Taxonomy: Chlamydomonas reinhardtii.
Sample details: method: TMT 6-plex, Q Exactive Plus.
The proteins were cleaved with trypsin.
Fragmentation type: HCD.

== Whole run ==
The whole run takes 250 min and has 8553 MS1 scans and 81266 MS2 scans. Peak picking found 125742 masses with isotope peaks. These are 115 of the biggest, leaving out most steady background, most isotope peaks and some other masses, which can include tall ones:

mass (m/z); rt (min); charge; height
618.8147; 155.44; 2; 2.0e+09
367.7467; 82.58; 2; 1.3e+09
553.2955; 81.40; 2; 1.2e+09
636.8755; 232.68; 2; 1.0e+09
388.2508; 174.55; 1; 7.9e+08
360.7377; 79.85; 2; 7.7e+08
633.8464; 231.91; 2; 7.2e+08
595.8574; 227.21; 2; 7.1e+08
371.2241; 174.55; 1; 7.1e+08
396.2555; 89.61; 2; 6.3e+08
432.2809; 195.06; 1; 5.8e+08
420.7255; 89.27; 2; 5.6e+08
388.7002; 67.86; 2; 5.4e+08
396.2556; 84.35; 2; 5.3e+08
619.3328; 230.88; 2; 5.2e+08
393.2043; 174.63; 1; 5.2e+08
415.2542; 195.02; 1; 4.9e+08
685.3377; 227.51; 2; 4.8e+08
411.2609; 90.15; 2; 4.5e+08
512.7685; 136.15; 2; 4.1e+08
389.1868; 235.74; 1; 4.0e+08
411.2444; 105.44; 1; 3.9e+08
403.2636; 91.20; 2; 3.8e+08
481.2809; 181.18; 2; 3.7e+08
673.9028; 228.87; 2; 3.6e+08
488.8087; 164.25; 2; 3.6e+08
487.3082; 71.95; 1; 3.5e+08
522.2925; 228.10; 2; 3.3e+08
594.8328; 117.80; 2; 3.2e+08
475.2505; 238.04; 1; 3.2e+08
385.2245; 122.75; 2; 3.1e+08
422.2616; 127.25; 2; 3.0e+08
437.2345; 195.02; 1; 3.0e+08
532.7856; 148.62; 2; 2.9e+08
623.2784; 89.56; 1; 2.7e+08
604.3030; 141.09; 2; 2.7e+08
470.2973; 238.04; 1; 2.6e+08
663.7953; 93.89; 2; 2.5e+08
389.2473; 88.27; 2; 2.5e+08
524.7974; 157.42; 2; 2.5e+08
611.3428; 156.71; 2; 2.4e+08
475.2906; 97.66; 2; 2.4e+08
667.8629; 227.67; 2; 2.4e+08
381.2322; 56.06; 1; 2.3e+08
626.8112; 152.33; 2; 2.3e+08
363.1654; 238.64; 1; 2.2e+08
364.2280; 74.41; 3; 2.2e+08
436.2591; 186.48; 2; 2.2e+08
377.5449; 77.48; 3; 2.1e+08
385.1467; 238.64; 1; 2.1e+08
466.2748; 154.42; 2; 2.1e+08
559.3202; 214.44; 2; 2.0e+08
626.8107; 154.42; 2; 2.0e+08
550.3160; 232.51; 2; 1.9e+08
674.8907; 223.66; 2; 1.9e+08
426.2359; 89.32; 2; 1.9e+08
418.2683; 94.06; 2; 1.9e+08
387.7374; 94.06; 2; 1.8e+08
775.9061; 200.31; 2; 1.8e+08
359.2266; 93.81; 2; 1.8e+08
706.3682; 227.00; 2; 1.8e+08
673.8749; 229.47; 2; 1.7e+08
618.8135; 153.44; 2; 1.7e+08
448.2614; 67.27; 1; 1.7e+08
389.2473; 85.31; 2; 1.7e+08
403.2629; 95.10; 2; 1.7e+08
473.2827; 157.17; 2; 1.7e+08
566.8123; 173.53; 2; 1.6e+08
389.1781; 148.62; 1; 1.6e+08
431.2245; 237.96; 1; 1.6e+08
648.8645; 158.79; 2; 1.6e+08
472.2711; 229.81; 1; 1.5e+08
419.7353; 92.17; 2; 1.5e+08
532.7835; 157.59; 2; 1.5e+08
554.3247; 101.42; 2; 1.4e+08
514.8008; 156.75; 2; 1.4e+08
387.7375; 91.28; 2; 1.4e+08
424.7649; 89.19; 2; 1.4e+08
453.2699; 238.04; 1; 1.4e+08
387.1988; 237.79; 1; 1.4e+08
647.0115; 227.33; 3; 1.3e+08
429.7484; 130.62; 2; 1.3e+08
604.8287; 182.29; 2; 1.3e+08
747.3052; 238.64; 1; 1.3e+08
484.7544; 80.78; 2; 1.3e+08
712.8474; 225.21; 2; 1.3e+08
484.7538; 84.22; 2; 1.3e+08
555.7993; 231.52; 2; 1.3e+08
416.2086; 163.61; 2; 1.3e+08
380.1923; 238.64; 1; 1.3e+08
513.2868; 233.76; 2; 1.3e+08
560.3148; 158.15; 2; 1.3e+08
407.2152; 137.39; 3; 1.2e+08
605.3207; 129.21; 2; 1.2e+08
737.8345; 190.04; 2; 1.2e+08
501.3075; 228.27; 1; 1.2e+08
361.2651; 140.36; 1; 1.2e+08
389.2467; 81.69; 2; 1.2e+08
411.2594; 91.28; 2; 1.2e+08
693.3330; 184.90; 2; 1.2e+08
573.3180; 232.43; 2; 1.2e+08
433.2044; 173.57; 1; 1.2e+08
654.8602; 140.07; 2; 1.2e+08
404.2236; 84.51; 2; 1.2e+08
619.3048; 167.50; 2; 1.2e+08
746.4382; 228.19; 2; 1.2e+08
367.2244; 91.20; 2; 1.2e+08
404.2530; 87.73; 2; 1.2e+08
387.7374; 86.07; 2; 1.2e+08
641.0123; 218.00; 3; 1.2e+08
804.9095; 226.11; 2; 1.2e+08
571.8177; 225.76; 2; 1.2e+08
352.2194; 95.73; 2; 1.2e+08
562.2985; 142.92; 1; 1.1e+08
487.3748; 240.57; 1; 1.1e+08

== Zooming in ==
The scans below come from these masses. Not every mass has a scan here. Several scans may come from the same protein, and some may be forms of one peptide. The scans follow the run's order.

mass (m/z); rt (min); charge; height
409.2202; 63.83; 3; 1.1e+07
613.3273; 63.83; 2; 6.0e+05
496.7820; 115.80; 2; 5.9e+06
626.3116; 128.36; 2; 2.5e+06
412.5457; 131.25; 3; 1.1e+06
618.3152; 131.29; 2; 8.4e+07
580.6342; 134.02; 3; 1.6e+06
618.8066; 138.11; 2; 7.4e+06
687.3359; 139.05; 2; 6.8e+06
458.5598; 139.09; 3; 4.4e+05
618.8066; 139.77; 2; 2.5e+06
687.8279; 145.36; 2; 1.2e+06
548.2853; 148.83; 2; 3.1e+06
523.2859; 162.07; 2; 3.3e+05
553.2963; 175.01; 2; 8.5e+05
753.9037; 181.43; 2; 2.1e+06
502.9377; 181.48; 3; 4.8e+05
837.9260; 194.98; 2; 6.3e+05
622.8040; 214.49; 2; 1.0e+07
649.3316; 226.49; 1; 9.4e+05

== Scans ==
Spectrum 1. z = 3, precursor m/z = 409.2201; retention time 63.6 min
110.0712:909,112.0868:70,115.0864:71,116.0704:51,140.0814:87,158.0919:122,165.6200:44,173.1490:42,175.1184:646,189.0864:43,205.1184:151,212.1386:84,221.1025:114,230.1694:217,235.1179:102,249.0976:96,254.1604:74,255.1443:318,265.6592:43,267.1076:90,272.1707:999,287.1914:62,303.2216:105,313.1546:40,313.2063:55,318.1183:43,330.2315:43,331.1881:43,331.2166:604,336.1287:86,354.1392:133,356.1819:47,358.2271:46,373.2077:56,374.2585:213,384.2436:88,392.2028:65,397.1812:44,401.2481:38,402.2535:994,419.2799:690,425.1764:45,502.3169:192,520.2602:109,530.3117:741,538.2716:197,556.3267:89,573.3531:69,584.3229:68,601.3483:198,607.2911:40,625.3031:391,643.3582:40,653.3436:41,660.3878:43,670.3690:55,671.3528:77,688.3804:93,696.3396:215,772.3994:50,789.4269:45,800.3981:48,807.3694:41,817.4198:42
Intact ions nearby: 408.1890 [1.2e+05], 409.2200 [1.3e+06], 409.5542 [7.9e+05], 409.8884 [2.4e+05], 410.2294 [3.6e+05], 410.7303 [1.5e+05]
Ranking:
- [+229.1629]-TAQASEHPR (99%)
Ion assignments: 110.0712: Imm-H; 112.0868: Imm-R-NH3; 158.0919: y1-NH3; 175.1184: y1; 205.1184: y3 2+; 230.1694: intact tag; 235.1179: HP internal; 249.0976: EH-H2O internal; 254.1604: y2-H2O; 255.1443: y2-NH3; 267.1076: EH internal; 272.1707: y2; 303.2216: a1; 313.1546: y5 2+; 331.2166: b1; 336.1287: SEH-H2O internal; 354.1392: SEH internal; 374.2585: a2; 384.2436: b2-H2O; 392.2028: y3-NH3; 402.2535: b2; 425.1764: ASEH internal; 502.3169: a3; 520.2602: y4-H2O; 530.3117: b3; 538.2716: y4; 573.3531: a4; 584.3229: b4-NH3; 601.3483: b4; 607.2911: y5-H2O; 625.3031: y5; 660.3878: a5; 670.3690: b5-H2O; 671.3528: b5-NH3; 688.3804: b5; 696.3396: y6; 789.4269: a6; 800.3981: b6-NH3; 807.3694: y7-NH3; 817.4198: b6

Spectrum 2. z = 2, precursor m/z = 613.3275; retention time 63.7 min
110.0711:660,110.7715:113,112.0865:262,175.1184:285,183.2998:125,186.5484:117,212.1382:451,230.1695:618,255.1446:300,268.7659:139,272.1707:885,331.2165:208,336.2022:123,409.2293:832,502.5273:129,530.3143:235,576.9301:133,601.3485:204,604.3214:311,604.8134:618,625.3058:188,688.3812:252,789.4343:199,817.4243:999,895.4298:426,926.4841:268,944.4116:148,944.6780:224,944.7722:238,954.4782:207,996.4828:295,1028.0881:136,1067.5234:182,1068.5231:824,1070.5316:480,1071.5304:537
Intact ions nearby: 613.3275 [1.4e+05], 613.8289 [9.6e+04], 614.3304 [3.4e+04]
The same neutral mass as scan 1, at another charge and at about the same time. Shared peaks include scan 1's b1, b3, b4, b5, b6, y1, y2 and y5.
Ranking:
- [+229.1629]-TAQASEHPR (99%)
Ion assignments: 110.0711: Imm-H; 112.0865: Imm-R-NH3; 175.1184: y1; 230.1695: intact tag; 255.1446: y2-NH3; 272.1707: y2; 331.2165: b1; 409.2293: y3; 530.3143: b3; 601.3485: b4; 604.3214: p-H2O 2+; 604.8134: p-NH3 2+; 625.3058: y5; 688.3812: b5; 817.4243: b6; 895.4298: y8; 926.4841: a7; 954.4782: b7

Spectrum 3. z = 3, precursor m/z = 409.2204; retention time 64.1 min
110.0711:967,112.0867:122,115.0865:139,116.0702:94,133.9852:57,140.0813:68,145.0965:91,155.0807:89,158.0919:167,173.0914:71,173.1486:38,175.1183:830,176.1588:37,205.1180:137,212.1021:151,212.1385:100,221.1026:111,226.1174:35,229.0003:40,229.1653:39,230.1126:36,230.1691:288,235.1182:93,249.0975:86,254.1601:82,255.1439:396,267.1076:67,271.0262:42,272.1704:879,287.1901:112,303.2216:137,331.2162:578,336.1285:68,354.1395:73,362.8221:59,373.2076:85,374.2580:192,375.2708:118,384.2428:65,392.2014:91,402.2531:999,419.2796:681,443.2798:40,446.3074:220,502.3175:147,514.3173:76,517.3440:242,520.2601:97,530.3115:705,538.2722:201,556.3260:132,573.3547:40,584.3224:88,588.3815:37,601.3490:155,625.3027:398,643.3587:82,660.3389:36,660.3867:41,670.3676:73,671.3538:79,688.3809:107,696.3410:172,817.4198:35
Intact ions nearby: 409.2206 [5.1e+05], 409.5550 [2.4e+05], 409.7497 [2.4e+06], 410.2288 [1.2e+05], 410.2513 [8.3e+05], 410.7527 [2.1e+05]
Same precursor as scan 1. Shared peaks include that scan's b5, b6, y1, y2, y3 2+, y4, y5 and y6.
Ranking:
- [+229.1629]-TAQASEHPR (99%)
Ion assignments: 110.0711: Imm-H; 112.0867: Imm-R-NH3; 158.0919: y1-NH3; 175.1183: y1; 205.1180: y3 2+; 230.1691: intact tag; 235.1182: HP internal; 249.0975: EH-H2O internal; 254.1601: y2-H2O; 255.1439: y2-NH3; 267.1076: EH internal; 272.1704: y2; 303.2216: a1; 331.2162: b1; 336.1285: SEH-H2O internal; 354.1395: SEH internal; 374.2580: a2; 384.2428: b2-H2O; 392.2014: y3-NH3; 402.2531: b2; 502.3175: a3; 520.2601: y4-H2O; 530.3115: b3; 538.2722: y4; 573.3547: a4; 584.3224: b4-NH3; 601.3490: b4; 625.3027: y5; 660.3867: a5; 670.3676: b5-H2O; 671.3538: b5-NH3; 688.3809: b5; 696.3410: y6; 817.4198: b6

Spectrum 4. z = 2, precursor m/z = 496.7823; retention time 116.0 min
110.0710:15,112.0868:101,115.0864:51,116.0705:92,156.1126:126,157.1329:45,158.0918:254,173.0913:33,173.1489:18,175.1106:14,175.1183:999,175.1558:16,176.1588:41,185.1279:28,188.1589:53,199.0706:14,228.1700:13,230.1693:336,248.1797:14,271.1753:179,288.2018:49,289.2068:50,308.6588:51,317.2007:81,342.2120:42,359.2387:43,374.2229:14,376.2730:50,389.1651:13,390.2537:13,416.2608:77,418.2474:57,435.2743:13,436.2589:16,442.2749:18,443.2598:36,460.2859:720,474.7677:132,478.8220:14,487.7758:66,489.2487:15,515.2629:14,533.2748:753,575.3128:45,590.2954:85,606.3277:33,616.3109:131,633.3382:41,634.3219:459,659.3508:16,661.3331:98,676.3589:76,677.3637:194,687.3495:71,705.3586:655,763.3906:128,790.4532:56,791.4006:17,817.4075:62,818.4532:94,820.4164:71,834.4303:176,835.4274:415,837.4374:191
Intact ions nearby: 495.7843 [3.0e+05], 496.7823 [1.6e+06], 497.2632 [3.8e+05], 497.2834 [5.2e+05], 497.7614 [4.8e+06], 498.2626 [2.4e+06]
Ranking:
- [+229.1629]-STESAIR (95%)
Ion assignments: 112.0868: Imm-R-NH3; 157.1329: AI-CO internal; 158.0918: y1-NH3; 175.1183: y1; 185.1279: AI internal; 230.1693: intact tag; 271.1753: y2-NH3; 288.2018: y2; 289.2068: a1; 317.2007: b1; 342.2120: y3-NH3; 359.2387: y3; 389.1651: TESA internal; 390.2537: a2; 418.2474: b2; 487.7758: p-H2O 2+; 575.3128: y5; 606.3277: a4; 616.3109: b4-H2O; 634.3219: b4; 676.3589: y6; 677.3637: a5; 687.3495: b5-H2O; 705.3586: b5

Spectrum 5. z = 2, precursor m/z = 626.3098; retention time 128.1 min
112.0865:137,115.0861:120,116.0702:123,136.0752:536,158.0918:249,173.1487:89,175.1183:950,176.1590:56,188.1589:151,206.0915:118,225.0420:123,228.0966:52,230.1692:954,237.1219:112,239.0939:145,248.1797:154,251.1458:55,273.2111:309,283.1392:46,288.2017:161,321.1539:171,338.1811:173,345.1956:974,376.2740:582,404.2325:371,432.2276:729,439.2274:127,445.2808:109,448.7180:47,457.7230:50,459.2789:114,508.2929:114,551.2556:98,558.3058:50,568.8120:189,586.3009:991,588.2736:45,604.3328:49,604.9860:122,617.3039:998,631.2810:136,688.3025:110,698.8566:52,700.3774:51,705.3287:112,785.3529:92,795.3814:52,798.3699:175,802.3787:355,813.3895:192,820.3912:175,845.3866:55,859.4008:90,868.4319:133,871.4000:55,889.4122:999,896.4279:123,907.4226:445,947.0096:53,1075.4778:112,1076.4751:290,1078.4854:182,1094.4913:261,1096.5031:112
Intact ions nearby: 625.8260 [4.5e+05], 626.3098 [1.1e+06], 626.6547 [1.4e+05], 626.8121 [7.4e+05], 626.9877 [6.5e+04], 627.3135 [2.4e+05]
Ranking:
- [+229.1629]-DSPGP[+15.9949]NTYR (55%)
- [+229.1629]-DSP[+15.9949]GPNTYR (5%)
- anything else (40%)
The doubt is over which residue is modified.
Ion assignments, taking the likeliest candidate: 112.0865: Imm-R-NH3; 136.0752: Imm-Y; 158.0918: y1-NH3; 175.1183: y1; 228.0966: P[+15.9949]N internal; 230.1692: intact tag; 321.1539: y2-NH3; 338.1811: y2; 345.1956: b1; 404.2325: a2; 432.2276: b2; 439.2274: y3; 558.3058: a4; 586.3009: b4; 617.3039: p-H2O 2+; 705.3287: y6-H2O; 795.3814: b6-H2O; 802.3787: y7-H2O; 813.3895: b6; 820.3912: y7; 889.4122: y8-H2O; 896.4279: b7-H2O; 907.4226: y8

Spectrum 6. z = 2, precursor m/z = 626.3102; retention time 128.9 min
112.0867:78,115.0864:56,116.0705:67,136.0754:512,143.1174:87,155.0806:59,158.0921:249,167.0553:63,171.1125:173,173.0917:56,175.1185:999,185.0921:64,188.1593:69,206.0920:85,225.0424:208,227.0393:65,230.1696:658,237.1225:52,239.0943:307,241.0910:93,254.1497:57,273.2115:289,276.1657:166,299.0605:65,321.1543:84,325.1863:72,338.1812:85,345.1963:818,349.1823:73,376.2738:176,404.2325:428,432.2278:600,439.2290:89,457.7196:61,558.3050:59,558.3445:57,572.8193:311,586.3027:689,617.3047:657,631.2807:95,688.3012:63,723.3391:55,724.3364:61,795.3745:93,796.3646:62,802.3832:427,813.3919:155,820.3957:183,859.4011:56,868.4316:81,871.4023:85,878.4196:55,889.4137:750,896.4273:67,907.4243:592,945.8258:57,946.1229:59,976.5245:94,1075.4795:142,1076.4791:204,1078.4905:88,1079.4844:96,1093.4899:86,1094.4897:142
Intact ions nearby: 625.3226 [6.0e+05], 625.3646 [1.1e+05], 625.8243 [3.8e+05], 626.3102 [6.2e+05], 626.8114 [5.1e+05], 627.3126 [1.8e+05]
Ranking:
- [+229.1629]-DSPGP[+15.9949]NTYR (70%)
- anything else (30%)
Ion assignments: 112.0867: Imm-R-NH3; 136.0754: Imm-Y; 155.0806: PG internal; 158.0921: y1-NH3; 175.1185: y1; 185.0921: SP internal; 230.1696: intact tag; 321.1543: y2-NH3; 338.1812: y2; 345.1963: b1; 404.2325: a2; 432.2278: b2; 439.2290: y3; 558.3050: a4; 586.3027: b4; 617.3047: p-H2O 2+; 723.3391: y6; 795.3745: b6-H2O; 796.3646: b6-NH3; 802.3832: y7-H2O; 813.3919: b6; 820.3957: y7; 889.4137: y8-H2O; 896.4273: b7-H2O; 907.4243: y8

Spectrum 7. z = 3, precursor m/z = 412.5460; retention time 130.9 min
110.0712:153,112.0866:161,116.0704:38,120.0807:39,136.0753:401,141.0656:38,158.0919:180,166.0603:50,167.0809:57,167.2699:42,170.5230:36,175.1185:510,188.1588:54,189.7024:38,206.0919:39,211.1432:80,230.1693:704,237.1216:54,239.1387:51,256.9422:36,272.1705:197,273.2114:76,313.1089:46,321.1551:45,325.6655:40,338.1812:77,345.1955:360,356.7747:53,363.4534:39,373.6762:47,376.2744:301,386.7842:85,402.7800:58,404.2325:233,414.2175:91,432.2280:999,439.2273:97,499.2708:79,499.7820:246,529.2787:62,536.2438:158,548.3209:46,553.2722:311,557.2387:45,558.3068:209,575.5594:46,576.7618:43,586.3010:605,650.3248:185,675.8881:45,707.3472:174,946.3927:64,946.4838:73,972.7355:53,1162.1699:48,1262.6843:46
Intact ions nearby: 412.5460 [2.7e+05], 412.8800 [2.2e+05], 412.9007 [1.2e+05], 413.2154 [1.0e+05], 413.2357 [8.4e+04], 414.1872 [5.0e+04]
Ranking:
- [+229.1629]-DSPGPNTYR (99%)
Ion assignments: 112.0866: Imm-R-NH3; 136.0753: Imm-Y; 158.0919: y1-NH3; 175.1185: y1; 230.1693: intact tag; 321.1551: y2-NH3; 325.6655: y5 2+; 338.1812: y2; 345.1955: b1; 404.2325: a2; 414.2175: b2-H2O; 432.2280: b2; 439.2273: y3; 529.2787: b3; 536.2438: y4-NH3; 553.2722: y4; 558.3068: a4; 586.3010: b4; 650.3248: y5; 707.3472: y6

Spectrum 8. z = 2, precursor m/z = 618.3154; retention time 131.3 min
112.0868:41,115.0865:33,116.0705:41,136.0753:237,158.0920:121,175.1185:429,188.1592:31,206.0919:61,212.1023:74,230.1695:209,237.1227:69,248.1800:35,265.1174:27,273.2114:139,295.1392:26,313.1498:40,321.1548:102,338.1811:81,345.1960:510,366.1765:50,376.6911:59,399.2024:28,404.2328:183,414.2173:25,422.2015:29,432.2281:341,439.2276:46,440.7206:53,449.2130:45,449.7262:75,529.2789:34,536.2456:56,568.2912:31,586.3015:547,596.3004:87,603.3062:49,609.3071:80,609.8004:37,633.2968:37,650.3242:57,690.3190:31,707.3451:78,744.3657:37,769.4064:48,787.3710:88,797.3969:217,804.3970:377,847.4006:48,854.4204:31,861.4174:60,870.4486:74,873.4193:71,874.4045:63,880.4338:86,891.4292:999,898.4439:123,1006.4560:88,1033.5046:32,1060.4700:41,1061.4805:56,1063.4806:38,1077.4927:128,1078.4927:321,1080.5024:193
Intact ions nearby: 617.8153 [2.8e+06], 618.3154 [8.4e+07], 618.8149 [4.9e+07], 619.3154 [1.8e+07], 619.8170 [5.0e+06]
Same neutral mass as scan 7, in a different charge state and at about the same time. Shared peaks include that scan's b2, b3, b4, y1, y2, y3, y5 and y6.
Ranking:
- [+229.1629]-DSPGPNTYR (99%)
Ion assignments: 112.0868: Imm-R-NH3; 136.0753: Imm-Y; 158.0920: y1-NH3; 175.1185: y1; 212.1023: PN internal; 230.1695: intact tag; 237.1227: TY-CO internal; 265.1174: TY internal; 295.1392: PNT-H2O internal; 313.1498: PNT internal; 321.1548: y2-NH3; 338.1811: y2; 345.1960: b1; 366.1765: PGPN internal; 404.2328: a2; 414.2173: b2-H2O; 422.2015: y3-NH3; 432.2281: b2; 439.2276: y3; 529.2789: b3; 536.2456: y4-NH3; 568.2912: b4-H2O; 586.3015: b4; 609.3071: p-H2O 2+; 609.8004: p-NH3 2+; 633.2968: y5-NH3; 650.3242: y5; 690.3190: y6-NH3; 707.3451: y6; 769.4064: a6; 787.3710: y7-NH3; 797.3969: b6; 804.3970: y7; 870.4486: a7; 873.4193: y8-H2O; 874.4045: y8-NH3; 880.4338: b7-H2O; 891.4292: y8; 898.4439: b7

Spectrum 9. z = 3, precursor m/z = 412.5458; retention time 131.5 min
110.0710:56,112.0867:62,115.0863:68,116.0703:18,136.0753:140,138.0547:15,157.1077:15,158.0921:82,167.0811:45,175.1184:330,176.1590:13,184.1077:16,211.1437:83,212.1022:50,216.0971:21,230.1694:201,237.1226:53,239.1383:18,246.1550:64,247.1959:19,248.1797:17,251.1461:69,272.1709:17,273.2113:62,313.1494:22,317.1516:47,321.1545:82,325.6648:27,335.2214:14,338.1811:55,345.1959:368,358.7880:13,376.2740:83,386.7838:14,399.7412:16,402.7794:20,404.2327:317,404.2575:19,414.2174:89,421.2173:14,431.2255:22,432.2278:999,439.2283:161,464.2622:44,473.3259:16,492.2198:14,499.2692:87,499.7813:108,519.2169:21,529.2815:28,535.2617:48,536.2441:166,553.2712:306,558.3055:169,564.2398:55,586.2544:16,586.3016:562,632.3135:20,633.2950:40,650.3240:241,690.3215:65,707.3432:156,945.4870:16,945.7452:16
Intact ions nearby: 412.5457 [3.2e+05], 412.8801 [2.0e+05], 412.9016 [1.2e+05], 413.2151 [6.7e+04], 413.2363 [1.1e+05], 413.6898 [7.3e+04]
The same precursor as scan 7. The peaks in common include that scan's b4, y1, y2, y3, y4, y5, y5 2+ and y6.
Ranking:
- [+229.1629]-DSPGPNTYR (99%)
Ion assignments: 112.0867: Imm-R-NH3; 136.0753: Imm-Y; 157.1077: y1-H2O; 158.0921: y1-NH3; 175.1184: y1; 184.1077: PN-CO internal; 212.1022: PN internal; 216.0971: NT internal; 230.1694: intact tag; 313.1494: PNT internal; 317.1516: y5-NH3 2+; 321.1545: y2-NH3; 325.6648: y5 2+; 338.1811: y2; 345.1959: b1; 404.2327: a2; 414.2174: b2-H2O; 421.2173: y3-H2O; 432.2278: b2; 439.2283: y3; 529.2815: b3; 535.2617: y4-H2O; 536.2441: y4-NH3; 553.2712: y4; 558.3055: a4; 586.3016: b4; 632.3135: y5-H2O; 633.2950: y5-NH3; 650.3240: y5; 690.3215: y6-NH3; 707.3432: y6

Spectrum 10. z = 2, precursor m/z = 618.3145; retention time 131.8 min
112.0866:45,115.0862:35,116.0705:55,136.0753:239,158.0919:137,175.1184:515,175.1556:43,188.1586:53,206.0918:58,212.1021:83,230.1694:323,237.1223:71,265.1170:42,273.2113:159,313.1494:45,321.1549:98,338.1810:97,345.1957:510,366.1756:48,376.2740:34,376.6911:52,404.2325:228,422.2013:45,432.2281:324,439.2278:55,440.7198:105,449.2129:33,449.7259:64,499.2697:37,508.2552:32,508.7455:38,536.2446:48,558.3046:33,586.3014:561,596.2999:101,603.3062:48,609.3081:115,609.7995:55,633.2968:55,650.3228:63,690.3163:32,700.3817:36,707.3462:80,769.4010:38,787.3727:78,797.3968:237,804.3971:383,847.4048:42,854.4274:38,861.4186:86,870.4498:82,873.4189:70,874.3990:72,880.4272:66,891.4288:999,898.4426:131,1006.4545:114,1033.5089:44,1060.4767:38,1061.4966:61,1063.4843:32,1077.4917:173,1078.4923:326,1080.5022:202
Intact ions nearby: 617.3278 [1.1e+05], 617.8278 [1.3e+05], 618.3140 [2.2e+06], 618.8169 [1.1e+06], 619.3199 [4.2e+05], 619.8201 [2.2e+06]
Same neutral mass as scan 9, in a different charge state and at about the same time. Recurring here: that scan's b1, b2, b4, y1, y2, y3, y5 and y6.
Ranking:
- [+229.1629]-DSPGPNTYR (99%)
Ion assignments: 112.0866: Imm-R-NH3; 136.0753: Imm-Y; 158.0919: y1-NH3; 175.1184: y1; 212.1021: PN internal; 230.1694: intact tag; 237.1223: TY-CO internal; 265.1170: TY internal; 313.1494: PNT internal; 321.1549: y2-NH3; 338.1810: y2; 345.1957: b1; 366.1756: PGPN internal; 404.2325: a2; 422.2013: y3-NH3; 432.2281: b2; 439.2278: y3; 536.2446: y4-NH3; 558.3046: a4; 586.3014: b4; 609.3081: p-H2O 2+; 609.7995: p-NH3 2+; 633.2968: y5-NH3; 650.3228: y5; 690.3163: y6-NH3; 707.3462: y6; 769.4010: a6; 787.3727: y7-NH3; 797.3968: b6; 804.3971: y7; 870.4498: a7; 873.4189: y8-H2O; 874.3990: y8-NH3; 880.4272: b7-H2O; 891.4288: y8; 898.4426: b7; 1033.5089: a8; 1061.4966: b8

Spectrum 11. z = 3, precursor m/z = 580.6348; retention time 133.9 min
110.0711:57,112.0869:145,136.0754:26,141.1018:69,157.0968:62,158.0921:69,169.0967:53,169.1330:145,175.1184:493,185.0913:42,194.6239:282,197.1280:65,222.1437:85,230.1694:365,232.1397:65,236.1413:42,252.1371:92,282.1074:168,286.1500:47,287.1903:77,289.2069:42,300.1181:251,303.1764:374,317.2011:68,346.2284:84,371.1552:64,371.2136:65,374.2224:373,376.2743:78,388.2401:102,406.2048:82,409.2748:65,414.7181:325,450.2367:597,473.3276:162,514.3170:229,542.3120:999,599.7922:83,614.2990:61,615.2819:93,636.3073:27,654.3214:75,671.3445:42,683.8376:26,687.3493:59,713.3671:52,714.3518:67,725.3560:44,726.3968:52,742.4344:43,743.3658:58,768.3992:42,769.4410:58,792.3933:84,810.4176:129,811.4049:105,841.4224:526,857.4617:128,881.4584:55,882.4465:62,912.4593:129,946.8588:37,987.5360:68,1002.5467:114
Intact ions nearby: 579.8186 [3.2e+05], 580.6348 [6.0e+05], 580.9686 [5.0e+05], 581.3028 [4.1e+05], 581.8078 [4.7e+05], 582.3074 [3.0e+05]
Ranking:
- [+229.1629]-GSPAPSDAPVEDGRR (99%)
Ion assignments: 112.0869: Imm-R-NH3; 141.1018: PA-CO internal; 157.0968: SP-CO internal; 158.0921: y1-NH3; 169.0967: PA internal; 169.1330: PV-CO internal; 175.1184: y1; 185.0913: SP internal; 194.6239: y3 2+; 197.1280: PV internal; 230.1694: intact tag; 252.1371: y4 2+; 282.1074: PSD-H2O internal; 287.1903: b1; 300.1181: PSD internal; 346.2284: a2; 371.1552: APSD internal; 371.2136: y3-NH3; 374.2224: b2; 388.2401: y3; 406.2048: y7-NH3 2+; 414.7181: y7 2+; 450.2367: y8 2+; 514.3170: a4; 542.3120: b4; 599.7922: y11 2+; 614.2990: y5-H2O; 615.2819: y5-NH3; 654.3214: PVEDGR internal; 683.8376: y13 2+; 713.3671: y6-H2O; 714.3518: y6-NH3; 726.3968: b6; 810.4176: y7-H2O; 811.4049: y7-NH3; 841.4224: b7; 881.4584: y8-H2O; 882.4465: y8-NH3; 912.4593: b8

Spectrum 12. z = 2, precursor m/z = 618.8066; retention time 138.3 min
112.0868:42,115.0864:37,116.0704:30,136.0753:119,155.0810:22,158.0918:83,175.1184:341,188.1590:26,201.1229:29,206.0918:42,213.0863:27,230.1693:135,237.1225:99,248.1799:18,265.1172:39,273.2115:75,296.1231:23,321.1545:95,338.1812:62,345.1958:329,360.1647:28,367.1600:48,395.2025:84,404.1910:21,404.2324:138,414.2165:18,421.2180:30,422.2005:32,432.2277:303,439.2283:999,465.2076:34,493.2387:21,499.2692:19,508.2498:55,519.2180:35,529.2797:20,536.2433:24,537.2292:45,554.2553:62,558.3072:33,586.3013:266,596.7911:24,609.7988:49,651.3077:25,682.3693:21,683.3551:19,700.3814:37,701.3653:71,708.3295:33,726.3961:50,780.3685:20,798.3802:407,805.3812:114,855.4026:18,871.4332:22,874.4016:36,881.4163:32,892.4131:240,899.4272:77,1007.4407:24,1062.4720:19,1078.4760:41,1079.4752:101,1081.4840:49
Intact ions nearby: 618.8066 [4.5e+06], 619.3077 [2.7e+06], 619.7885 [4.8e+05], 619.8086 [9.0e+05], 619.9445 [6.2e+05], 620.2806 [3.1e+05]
Relative to scan 8, the neutral mass is about 0.98 Da heavier. Shared peaks include that scan's b1, b2, b3, b4, y1, y2 and y3. Shifted by that mass: scan 8's b6 to 798.3802, b7 to 899.4272, y5 to 651.3077, y6 to 708.3295, y7 to 805.3812.
Ranking:
- [+229.1629]-DSPGPN[+0.9840]TYR (99%)
Ion assignments: 112.0868: Imm-R-NH3; 136.0753: Imm-Y; 155.0810: PG internal; 158.0918: y1-NH3; 175.1184: y1; 213.0863: PN[+0.9840] internal; 230.1693: intact tag; 237.1225: TY-CO internal; 265.1172: TY internal; 321.1545: y2-NH3; 338.1812: y2; 345.1958: b1; 367.1600: PGPN[+0.9840] internal; 404.2324: a2; 414.2165: b2-H2O; 421.2180: y3-H2O; 422.2005: y3-NH3; 432.2277: b2; 439.2283: y3; 529.2797: b3; 536.2433: y4-H2O; 537.2292: y4-NH3; 554.2553: y4; 558.3072: a4; 586.3013: b4; 609.7988: p-H2O 2+; 651.3077: y5; 683.3551: b5; 708.3295: y6; 780.3685: b6-H2O; 798.3802: b6; 805.3812: y7; 871.4332: a7; 874.4016: y8-H2O; 881.4163: b7-H2O; 892.4131: y8; 899.4272: b7

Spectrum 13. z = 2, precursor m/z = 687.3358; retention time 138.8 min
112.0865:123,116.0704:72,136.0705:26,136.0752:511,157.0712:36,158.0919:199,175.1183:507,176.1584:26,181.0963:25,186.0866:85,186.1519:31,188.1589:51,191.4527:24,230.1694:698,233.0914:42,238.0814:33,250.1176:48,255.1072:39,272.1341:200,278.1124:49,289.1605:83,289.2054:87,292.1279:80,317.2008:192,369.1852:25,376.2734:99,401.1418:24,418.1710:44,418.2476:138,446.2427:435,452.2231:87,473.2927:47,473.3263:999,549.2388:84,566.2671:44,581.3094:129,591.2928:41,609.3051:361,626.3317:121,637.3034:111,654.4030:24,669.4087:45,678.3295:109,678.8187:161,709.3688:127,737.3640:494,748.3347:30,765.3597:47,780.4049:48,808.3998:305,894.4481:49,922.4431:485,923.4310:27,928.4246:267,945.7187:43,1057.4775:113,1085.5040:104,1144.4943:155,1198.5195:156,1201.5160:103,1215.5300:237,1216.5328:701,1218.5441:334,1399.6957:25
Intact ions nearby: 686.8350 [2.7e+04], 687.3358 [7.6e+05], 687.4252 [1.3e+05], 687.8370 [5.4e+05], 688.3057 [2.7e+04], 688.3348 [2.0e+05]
Ranking:
- [+229.1629]-SEYQANYNR (99%)
Ion assignments: 112.0865: Imm-R-NH3; 136.0752: Imm-Y; 158.0919: y1-NH3; 175.1183: y1; 186.0866: AN internal; 230.1694: intact tag; 250.1176: NY-CO internal; 272.1341: y2-NH3; 278.1124: NY internal; 289.1605: y2; 289.2054: a1; 292.1279: YQ internal; 317.2008: b1; 418.2476: a2; 446.2427: b2; 452.2231: y3; 549.2388: y4-NH3; 566.2671: y4; 581.3094: a3; 591.2928: b3-H2O; 609.3051: b3; 637.3034: y5; 678.3295: p-H2O 2+; 678.8187: p-NH3 2+; 709.3688: a4; 737.3640: b4; 748.3347: y6-NH3; 765.3597: y6; 780.4049: a5; 808.3998: b5; 894.4481: a6; 922.4431: b6; 928.4246: y7; 1085.5040: b7

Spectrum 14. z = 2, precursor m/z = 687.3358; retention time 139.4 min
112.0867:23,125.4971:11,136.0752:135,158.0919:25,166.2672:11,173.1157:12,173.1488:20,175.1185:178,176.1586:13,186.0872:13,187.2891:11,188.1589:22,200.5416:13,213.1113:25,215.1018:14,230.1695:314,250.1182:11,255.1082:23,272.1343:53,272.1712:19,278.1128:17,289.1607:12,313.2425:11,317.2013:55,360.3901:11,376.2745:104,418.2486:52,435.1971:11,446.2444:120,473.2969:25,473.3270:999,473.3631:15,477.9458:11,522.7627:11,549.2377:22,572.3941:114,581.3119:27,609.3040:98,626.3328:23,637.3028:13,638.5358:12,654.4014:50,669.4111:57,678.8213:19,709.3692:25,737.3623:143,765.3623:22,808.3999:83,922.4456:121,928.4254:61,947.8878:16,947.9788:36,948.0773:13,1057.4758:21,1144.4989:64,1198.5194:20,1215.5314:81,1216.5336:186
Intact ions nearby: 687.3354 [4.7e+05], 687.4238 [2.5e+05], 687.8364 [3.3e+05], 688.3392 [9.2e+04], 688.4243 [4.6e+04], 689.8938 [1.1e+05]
The same precursor as scan 13. Shared peaks include that scan's b4, b5, b6, y1, y2, y5, y6 and y7.
Ranking:
- [+229.1629]-SEYQANYNR (99%)
Ion assignments: 112.0867: Imm-R-NH3; 136.0752: Imm-Y; 158.0919: y1-NH3; 175.1185: y1; 230.1695: intact tag; 272.1343: y2-NH3; 289.1607: y2; 317.2013: b1; 418.2486: a2; 435.1971: y3-NH3; 446.2444: b2; 549.2377: y4-NH3; 581.3119: a3; 609.3040: b3; 637.3028: y5; 678.8213: p-NH3 2+; 709.3692: a4; 737.3623: b4; 765.3623: y6; 808.3999: b5; 922.4456: b6; 928.4254: y7; 1057.4758: y8

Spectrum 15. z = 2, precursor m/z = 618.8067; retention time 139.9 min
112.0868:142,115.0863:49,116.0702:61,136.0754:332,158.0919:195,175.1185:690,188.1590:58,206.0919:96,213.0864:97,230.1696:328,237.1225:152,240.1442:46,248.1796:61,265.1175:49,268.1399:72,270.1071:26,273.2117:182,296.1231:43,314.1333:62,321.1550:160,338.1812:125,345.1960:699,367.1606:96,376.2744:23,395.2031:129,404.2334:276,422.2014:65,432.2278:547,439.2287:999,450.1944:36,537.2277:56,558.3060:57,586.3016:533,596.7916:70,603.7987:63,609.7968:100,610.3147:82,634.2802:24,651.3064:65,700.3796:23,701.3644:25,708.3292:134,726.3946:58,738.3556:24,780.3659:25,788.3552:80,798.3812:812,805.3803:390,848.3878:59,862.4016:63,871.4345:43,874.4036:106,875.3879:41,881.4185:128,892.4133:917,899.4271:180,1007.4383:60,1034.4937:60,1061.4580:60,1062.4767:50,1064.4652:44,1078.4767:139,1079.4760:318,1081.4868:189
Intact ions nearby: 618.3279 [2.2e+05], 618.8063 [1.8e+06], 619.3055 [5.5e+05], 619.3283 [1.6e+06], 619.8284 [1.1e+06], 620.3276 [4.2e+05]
Same precursor as scan 12, but 2 min later. Recurring here: that scan's b7, y1, y2, y3, y5, y6, y7 and y8.
Ranking:
- [+229.1629]-DSPGPN[+0.9840]TYR (99%)
Ion assignments: 112.0868: Imm-R-NH3; 136.0754: Imm-Y; 158.0919: y1-NH3; 175.1185: y1; 213.0864: PN[+0.9840] internal; 230.1696: intact tag; 237.1225: TY-CO internal; 265.1175: TY internal; 270.1071: GPN[+0.9840] internal; 296.1231: PN[+0.9840]T-H2O internal; 314.1333: PN[+0.9840]T internal; 321.1550: y2-NH3; 338.1812: y2; 345.1960: b1; 367.1606: PGPN[+0.9840] internal; 404.2334: a2; 422.2014: y3-NH3; 432.2278: b2; 439.2287: y3; 537.2277: y4-NH3; 558.3060: a4; 586.3016: b4; 609.7968: p-H2O 2+; 634.2802: y5-NH3; 651.3064: y5; 708.3292: y6; 780.3659: b6-H2O; 788.3552: y7-NH3; 798.3812: b6; 805.3803: y7; 871.4345: a7; 874.4036: y8-H2O; 875.3879: y8-NH3; 881.4185: b7-H2O; 892.4133: y8; 899.4271: b7

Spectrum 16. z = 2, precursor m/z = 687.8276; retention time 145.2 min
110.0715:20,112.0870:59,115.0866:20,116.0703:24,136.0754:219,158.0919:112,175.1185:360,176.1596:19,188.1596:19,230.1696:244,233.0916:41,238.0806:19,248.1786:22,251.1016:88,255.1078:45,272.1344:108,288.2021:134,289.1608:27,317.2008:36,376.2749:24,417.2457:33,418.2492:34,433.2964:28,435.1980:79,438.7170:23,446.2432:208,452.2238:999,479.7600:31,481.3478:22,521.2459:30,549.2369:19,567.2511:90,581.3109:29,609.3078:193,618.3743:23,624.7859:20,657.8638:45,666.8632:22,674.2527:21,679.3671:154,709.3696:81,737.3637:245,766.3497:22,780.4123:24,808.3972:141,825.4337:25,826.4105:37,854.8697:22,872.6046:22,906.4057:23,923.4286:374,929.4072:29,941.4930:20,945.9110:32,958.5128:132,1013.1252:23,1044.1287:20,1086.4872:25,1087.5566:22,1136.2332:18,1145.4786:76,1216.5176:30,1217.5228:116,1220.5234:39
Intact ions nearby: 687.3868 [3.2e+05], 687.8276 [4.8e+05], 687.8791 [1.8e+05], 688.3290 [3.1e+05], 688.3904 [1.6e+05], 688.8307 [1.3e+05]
Compared with scan 13, the neutral mass is about 0.98 Da heavier. The peaks in common include that scan's b1, b2, b3, b4, b5, y1, y2 and y3. Shifted by that mass: scan 13's b6 to 923.4286, b7 to 1086.4872, y4 to 567.2511, y6 to 766.3497, y7 to 929.4072.
Ranking:
- [+229.1629]-SEYQAN[+0.9840]YNR (99%)
Ion assignments: 112.0870: Imm-R-NH3; 136.0754: Imm-Y; 158.0919: y1-NH3; 175.1185: y1; 230.1696: intact tag; 272.1344: y2-NH3; 289.1608: y2; 317.2008: b1; 418.2492: a2; 435.1980: y3-NH3; 446.2432: b2; 452.2238: y3; 549.2369: y4-H2O; 567.2511: y4; 581.3109: a3; 609.3078: b3; 709.3696: a4; 737.3637: b4; 766.3497: y6; 808.3972: b5; 906.4057: b6-NH3; 923.4286: b6; 929.4072: y7; 1086.4872: b7

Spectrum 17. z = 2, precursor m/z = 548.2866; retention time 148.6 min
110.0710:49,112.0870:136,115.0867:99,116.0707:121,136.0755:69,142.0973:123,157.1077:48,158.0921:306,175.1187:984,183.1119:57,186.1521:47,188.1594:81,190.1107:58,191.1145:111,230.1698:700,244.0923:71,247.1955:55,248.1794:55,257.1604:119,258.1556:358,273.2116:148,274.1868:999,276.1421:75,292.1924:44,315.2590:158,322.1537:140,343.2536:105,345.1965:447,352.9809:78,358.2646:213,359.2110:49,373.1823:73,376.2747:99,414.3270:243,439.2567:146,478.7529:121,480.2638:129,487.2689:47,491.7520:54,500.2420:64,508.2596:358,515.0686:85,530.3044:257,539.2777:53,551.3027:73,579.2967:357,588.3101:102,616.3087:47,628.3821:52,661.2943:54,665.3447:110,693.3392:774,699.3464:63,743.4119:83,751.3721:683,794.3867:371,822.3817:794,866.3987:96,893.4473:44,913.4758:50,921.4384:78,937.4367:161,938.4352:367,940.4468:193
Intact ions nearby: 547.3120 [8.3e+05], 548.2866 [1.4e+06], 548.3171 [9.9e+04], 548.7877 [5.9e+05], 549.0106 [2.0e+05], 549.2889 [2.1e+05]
Ranking:
- [+229.1629]-DYANEVR (99%)
Ion assignments: 112.0870: Imm-R-NH3; 136.0755: Imm-Y; 157.1077: y1-H2O; 158.0921: y1-NH3; 175.1187: y1; 230.1698: intact tag; 244.0923: NE internal; 257.1604: y2-NH3; 274.1868: y2; 345.1965: b1; 480.2638: a2; 500.2420: y4-NH3; 508.2596: b2; 539.2777: p-H2O 2+; 551.3027: a3; 579.2967: b3; 588.3101: y5; 665.3447: a4; 693.3392: b4; 751.3721: y6; 794.3867: a5; 822.3817: b5

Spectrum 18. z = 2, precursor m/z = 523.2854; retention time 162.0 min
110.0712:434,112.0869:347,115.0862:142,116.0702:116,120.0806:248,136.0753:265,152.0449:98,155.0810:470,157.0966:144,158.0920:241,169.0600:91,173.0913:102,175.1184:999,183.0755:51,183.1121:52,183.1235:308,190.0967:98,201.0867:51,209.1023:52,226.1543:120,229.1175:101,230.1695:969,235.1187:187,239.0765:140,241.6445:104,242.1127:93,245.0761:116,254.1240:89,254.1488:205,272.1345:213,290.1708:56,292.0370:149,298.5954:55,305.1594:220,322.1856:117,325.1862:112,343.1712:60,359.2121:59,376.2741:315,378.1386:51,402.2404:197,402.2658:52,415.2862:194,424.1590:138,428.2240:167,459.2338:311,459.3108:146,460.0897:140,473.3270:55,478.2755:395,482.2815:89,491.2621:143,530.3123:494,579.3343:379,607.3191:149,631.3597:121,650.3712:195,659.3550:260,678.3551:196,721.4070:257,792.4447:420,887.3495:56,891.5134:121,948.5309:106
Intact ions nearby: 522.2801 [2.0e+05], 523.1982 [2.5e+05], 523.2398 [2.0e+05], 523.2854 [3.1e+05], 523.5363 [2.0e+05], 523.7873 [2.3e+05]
Ranking: unidentified

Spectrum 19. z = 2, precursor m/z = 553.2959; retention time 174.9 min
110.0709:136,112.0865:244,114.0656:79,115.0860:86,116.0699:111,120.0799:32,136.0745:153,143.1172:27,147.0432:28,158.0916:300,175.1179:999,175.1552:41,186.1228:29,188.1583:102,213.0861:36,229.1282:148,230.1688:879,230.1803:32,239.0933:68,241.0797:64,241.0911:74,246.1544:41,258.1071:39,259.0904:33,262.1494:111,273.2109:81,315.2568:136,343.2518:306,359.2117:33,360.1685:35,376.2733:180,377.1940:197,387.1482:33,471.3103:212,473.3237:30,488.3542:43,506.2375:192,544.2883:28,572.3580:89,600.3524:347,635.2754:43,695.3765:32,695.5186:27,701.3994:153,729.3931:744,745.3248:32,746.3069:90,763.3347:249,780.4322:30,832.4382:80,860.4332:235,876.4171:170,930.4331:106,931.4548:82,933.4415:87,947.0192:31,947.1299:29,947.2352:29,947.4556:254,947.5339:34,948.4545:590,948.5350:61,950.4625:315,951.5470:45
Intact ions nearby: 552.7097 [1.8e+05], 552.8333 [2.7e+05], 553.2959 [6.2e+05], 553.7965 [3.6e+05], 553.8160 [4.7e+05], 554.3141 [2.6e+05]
Ranking:
- [+229.1629]-LQEEMAR (99%)
Ion assignments: 112.0865: Imm-R-NH3; 158.0916: y1-NH3; 175.1179: y1; 229.1282: y2-NH3; 230.1688: intact tag; 241.0797: EE-H2O internal; 246.1544: y2; 258.1071: QE internal; 259.0904: EE internal; 315.2568: a1; 343.2518: b1; 360.1685: y3-NH3; 377.1940: y3; 387.1482: QEE internal; 471.3103: b2; 506.2375: y4; 544.2883: p-H2O 2+; 572.3580: a3; 600.3524: b3; 635.2754: y5; 701.3994: a4; 729.3931: b4; 745.3248: y6-H2O; 746.3069: y6-NH3; 763.3347: y6; 832.4382: a5; 860.4332: b5

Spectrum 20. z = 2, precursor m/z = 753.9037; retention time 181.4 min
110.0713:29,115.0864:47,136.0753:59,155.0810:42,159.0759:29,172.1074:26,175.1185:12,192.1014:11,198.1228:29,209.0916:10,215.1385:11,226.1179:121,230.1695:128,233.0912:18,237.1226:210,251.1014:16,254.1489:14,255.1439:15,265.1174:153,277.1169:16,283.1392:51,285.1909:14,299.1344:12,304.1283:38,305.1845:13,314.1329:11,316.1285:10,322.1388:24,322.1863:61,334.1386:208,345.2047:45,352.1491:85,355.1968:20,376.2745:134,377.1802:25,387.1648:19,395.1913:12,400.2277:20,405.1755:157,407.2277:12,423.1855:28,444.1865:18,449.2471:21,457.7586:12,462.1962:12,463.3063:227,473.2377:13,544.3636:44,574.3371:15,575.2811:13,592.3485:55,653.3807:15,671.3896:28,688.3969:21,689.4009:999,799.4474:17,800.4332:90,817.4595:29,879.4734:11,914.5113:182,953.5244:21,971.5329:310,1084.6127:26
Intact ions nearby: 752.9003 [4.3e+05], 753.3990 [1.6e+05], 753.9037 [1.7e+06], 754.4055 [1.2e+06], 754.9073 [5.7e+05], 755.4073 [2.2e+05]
Ranking:
- TYSAIGPQPESK[+229.1629] (99%)
Ion assignments: 136.0753: Imm-Y; 155.0810: GP internal; 159.0759: SA internal; 198.1228: PQ-CO internal; 226.1179: PQ internal; 230.1695: intact tag; 233.0912: YS-H2O internal; 237.1226: a2; 251.1014: YS internal; 265.1174: b2; 283.1392: GPQ internal; 304.1283: YSA-H2O internal; 314.1329: PES internal; 322.1388: YSA internal; 334.1386: b3-H2O; 352.1491: b3; 376.2745: y1; 395.1913: a4; 405.1755: b4-H2O; 423.1855: b4; 449.2471: y6-NH3 2+; 457.7586: y6 2+; 463.3063: y2; 574.3371: y3-H2O; 575.2811: b6-H2O; 592.3485: y3; 671.3896: y4-H2O; 689.4009: y4; 799.4474: y5-H2O; 800.4332: y5-NH3; 817.4595: y5; 914.5113: y6; 953.5244: y7-H2O; 971.5329: y7; 1084.6127: y8

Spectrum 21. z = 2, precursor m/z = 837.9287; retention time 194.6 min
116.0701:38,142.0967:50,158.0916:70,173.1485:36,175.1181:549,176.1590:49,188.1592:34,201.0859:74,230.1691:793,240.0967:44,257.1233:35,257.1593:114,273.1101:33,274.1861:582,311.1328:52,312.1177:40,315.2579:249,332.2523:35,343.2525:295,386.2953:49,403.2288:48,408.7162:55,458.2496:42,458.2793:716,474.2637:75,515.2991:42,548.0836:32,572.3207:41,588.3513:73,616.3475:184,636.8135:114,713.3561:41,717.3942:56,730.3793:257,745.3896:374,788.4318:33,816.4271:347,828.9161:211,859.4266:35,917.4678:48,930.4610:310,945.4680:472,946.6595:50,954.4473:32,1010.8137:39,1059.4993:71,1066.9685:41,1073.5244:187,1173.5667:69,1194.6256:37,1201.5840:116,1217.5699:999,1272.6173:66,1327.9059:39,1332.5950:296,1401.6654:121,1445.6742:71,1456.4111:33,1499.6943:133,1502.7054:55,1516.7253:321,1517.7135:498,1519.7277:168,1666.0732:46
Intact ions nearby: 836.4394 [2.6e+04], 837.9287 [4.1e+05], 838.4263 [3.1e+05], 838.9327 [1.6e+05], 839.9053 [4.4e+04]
Ranking:
- [+229.1629]-LDGTEAEQQAEVR (99%)
Ion assignments: 158.0916: y1-NH3; 175.1181: y1; 201.0859: EA internal; 230.1691: intact tag; 257.1233: QQ internal; 257.1593: y2-NH3; 274.1861: y2; 315.2579: a1; 343.2525: b1; 403.2288: y3; 458.2793: b2; 474.2637: y4; 515.2991: b3; 588.3513: a4; 616.3475: b4; 713.3561: y6-NH3; 717.3942: a5; 730.3793: y6; 745.3896: b5; 788.4318: a6; 816.4271: b6; 828.9161: p-H2O 2+; 859.4266: y7; 917.4678: a7; 930.4610: y8; 945.4680: b7; 1059.4993: y9; 1073.5244: b8; 1201.5840: b9; 1217.5699: y11; 1272.6173: b10; 1332.5950: y12; 1401.6654: b11

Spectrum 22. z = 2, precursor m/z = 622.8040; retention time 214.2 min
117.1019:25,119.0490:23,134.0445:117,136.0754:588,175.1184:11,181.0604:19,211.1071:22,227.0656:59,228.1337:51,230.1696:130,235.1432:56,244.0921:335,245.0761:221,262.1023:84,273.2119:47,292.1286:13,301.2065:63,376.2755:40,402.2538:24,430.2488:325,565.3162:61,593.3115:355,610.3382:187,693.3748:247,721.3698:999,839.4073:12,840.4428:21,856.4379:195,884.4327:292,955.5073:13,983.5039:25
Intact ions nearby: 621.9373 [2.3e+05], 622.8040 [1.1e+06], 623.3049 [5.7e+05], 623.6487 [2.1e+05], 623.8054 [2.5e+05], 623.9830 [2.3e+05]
Ranking:
- [+229.1629]-AEYQYVQD (99%)
Ion assignments: 134.0445: y1; 136.0754: Imm-Y; 228.1337: VQ internal; 230.1696: intact tag; 244.0921: y2-H2O; 245.0761: y2-NH3; 262.1023: y2; 273.2119: a1; 292.1286: YQ internal; 301.2065: b1; 402.2538: a2; 430.2488: b2; 565.3162: a3; 593.3115: b3; 693.3748: a4; 721.3698: b4; 856.4379: a5; 884.4327: b5; 955.5073: a6; 983.5039: b6

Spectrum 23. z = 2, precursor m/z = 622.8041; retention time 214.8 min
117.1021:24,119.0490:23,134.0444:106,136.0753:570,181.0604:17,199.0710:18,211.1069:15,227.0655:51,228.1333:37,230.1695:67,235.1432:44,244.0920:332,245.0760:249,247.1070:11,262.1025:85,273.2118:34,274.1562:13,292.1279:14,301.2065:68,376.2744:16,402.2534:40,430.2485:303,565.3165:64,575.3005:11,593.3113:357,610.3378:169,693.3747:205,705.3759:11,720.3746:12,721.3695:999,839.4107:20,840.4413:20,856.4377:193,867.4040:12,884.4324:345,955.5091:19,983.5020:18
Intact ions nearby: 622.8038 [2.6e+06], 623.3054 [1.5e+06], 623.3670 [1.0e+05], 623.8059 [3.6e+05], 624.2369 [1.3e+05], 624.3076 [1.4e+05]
The same precursor as scan 22. Recurring here: that scan's b1, b2, b3, b4, b5, b6, y1 and y2.
Ranking:
- [+229.1629]-AEYQYVQD (99%)
Ion assignments: 134.0444: y1; 136.0753: Imm-Y; 228.1333: VQ internal; 230.1695: intact tag; 244.0920: y2-H2O; 245.0760: y2-NH3; 262.1025: y2; 273.2118: a1; 292.1279: YQ internal; 301.2065: b1; 402.2534: a2; 430.2485: b2; 565.3165: a3; 575.3005: b3-H2O; 593.3113: b3; 693.3747: a4; 721.3695: b4; 856.4377: a5; 867.4040: b5-NH3; 884.4324: b5; 955.5091: a6; 983.5020: b6

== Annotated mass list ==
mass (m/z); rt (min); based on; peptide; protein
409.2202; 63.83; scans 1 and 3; [+229.1629]-TAQASEHPR; Uncharacterized protein (A8J199)
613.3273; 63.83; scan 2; [+229.1629]-TAQASEHPR; Uncharacterized protein (A8J199)
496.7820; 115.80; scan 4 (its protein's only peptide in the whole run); [+229.1629]-STESAIR; Nucleoporin p58/p45 (A0A2K3CU41) (rests on one peptide)
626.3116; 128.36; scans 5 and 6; [+229.1629]-DSPGP[+15.9949]NTYR (uncertain); Uncharacterized protein (A8HXB8), if the peptide is right
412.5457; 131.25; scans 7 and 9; [+229.1629]-DSPGPNTYR; Uncharacterized protein (A8HXB8)
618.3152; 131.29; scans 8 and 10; [+229.1629]-DSPGPNTYR; Uncharacterized protein (A8HXB8)
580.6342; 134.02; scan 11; [+229.1629]-GSPAPSDAPVEDGRR; Methyltransferase type 11 domain-containing protein (A0A2K3DGL3)
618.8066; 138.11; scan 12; [+229.1629]-DSPGPN[+0.9840]TYR; Uncharacterized protein (A8HXB8)
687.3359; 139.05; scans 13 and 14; [+229.1629]-SEYQANYNR; Uncharacterized protein (A8J199)
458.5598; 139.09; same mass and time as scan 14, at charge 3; [+229.1629]-SEYQANYNR; Uncharacterized protein (A8J199)
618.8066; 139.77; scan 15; [+229.1629]-DSPGPN[+0.9840]TYR; Uncharacterized protein (A8HXB8)
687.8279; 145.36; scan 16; [+229.1629]-SEYQAN[+0.9840]YNR; Uncharacterized protein (A8J199)
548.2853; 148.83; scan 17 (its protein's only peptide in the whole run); [+229.1629]-DYANEVR; Uncharacterized protein (A0A2K3CU25) (rests on one peptide)
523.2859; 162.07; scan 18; unknown; -
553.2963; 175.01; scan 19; [+229.1629]-LQEEMAR; Methyltransferase type 11 domain-containing protein (A0A2K3DGL3)
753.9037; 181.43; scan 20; TYSAIGPQPESK[+229.1629]; Uncharacterized protein (A8HXB8)
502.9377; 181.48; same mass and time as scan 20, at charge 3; TYSAIGPQPESK[+229.1629]; Uncharacterized protein (A8HXB8)
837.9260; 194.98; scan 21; [+229.1629]-LDGTEAEQQAEVR; Protein kinase domain-containing protein (A0A2K3E5X3)
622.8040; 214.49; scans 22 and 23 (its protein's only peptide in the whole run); [+229.1629]-AEYQYVQD; GMP phosphodiesterase delta subunit domain-containing protein (A8JFW5) (rests on one peptide)
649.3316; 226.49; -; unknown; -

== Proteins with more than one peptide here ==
- Scans 1, 2, 3, 13, 14 and 16: 2 peptides of Uncharacterized protein (CHLRE_09g390949v5, A8J199). These scans cover residues 130-147 of its 171 residues.
- Scans 7, 8, 9, 10, 12, 15 and 20: 2 peptides of Uncharacterized protein (CHLRE_06g261900v5, A8HXB8). These scans cover residues 64-75 and 150-158 of its 297 residues. Scans 5 and 6 may belong here too.
- Scans 11 and 19: 2 peptides of Methyltransferase type 11 domain-containing protein (CHLRE_08g362700v5, A0A2K3DGL3). These scans cover residues 54-60 and 260-274 of its 320 residues.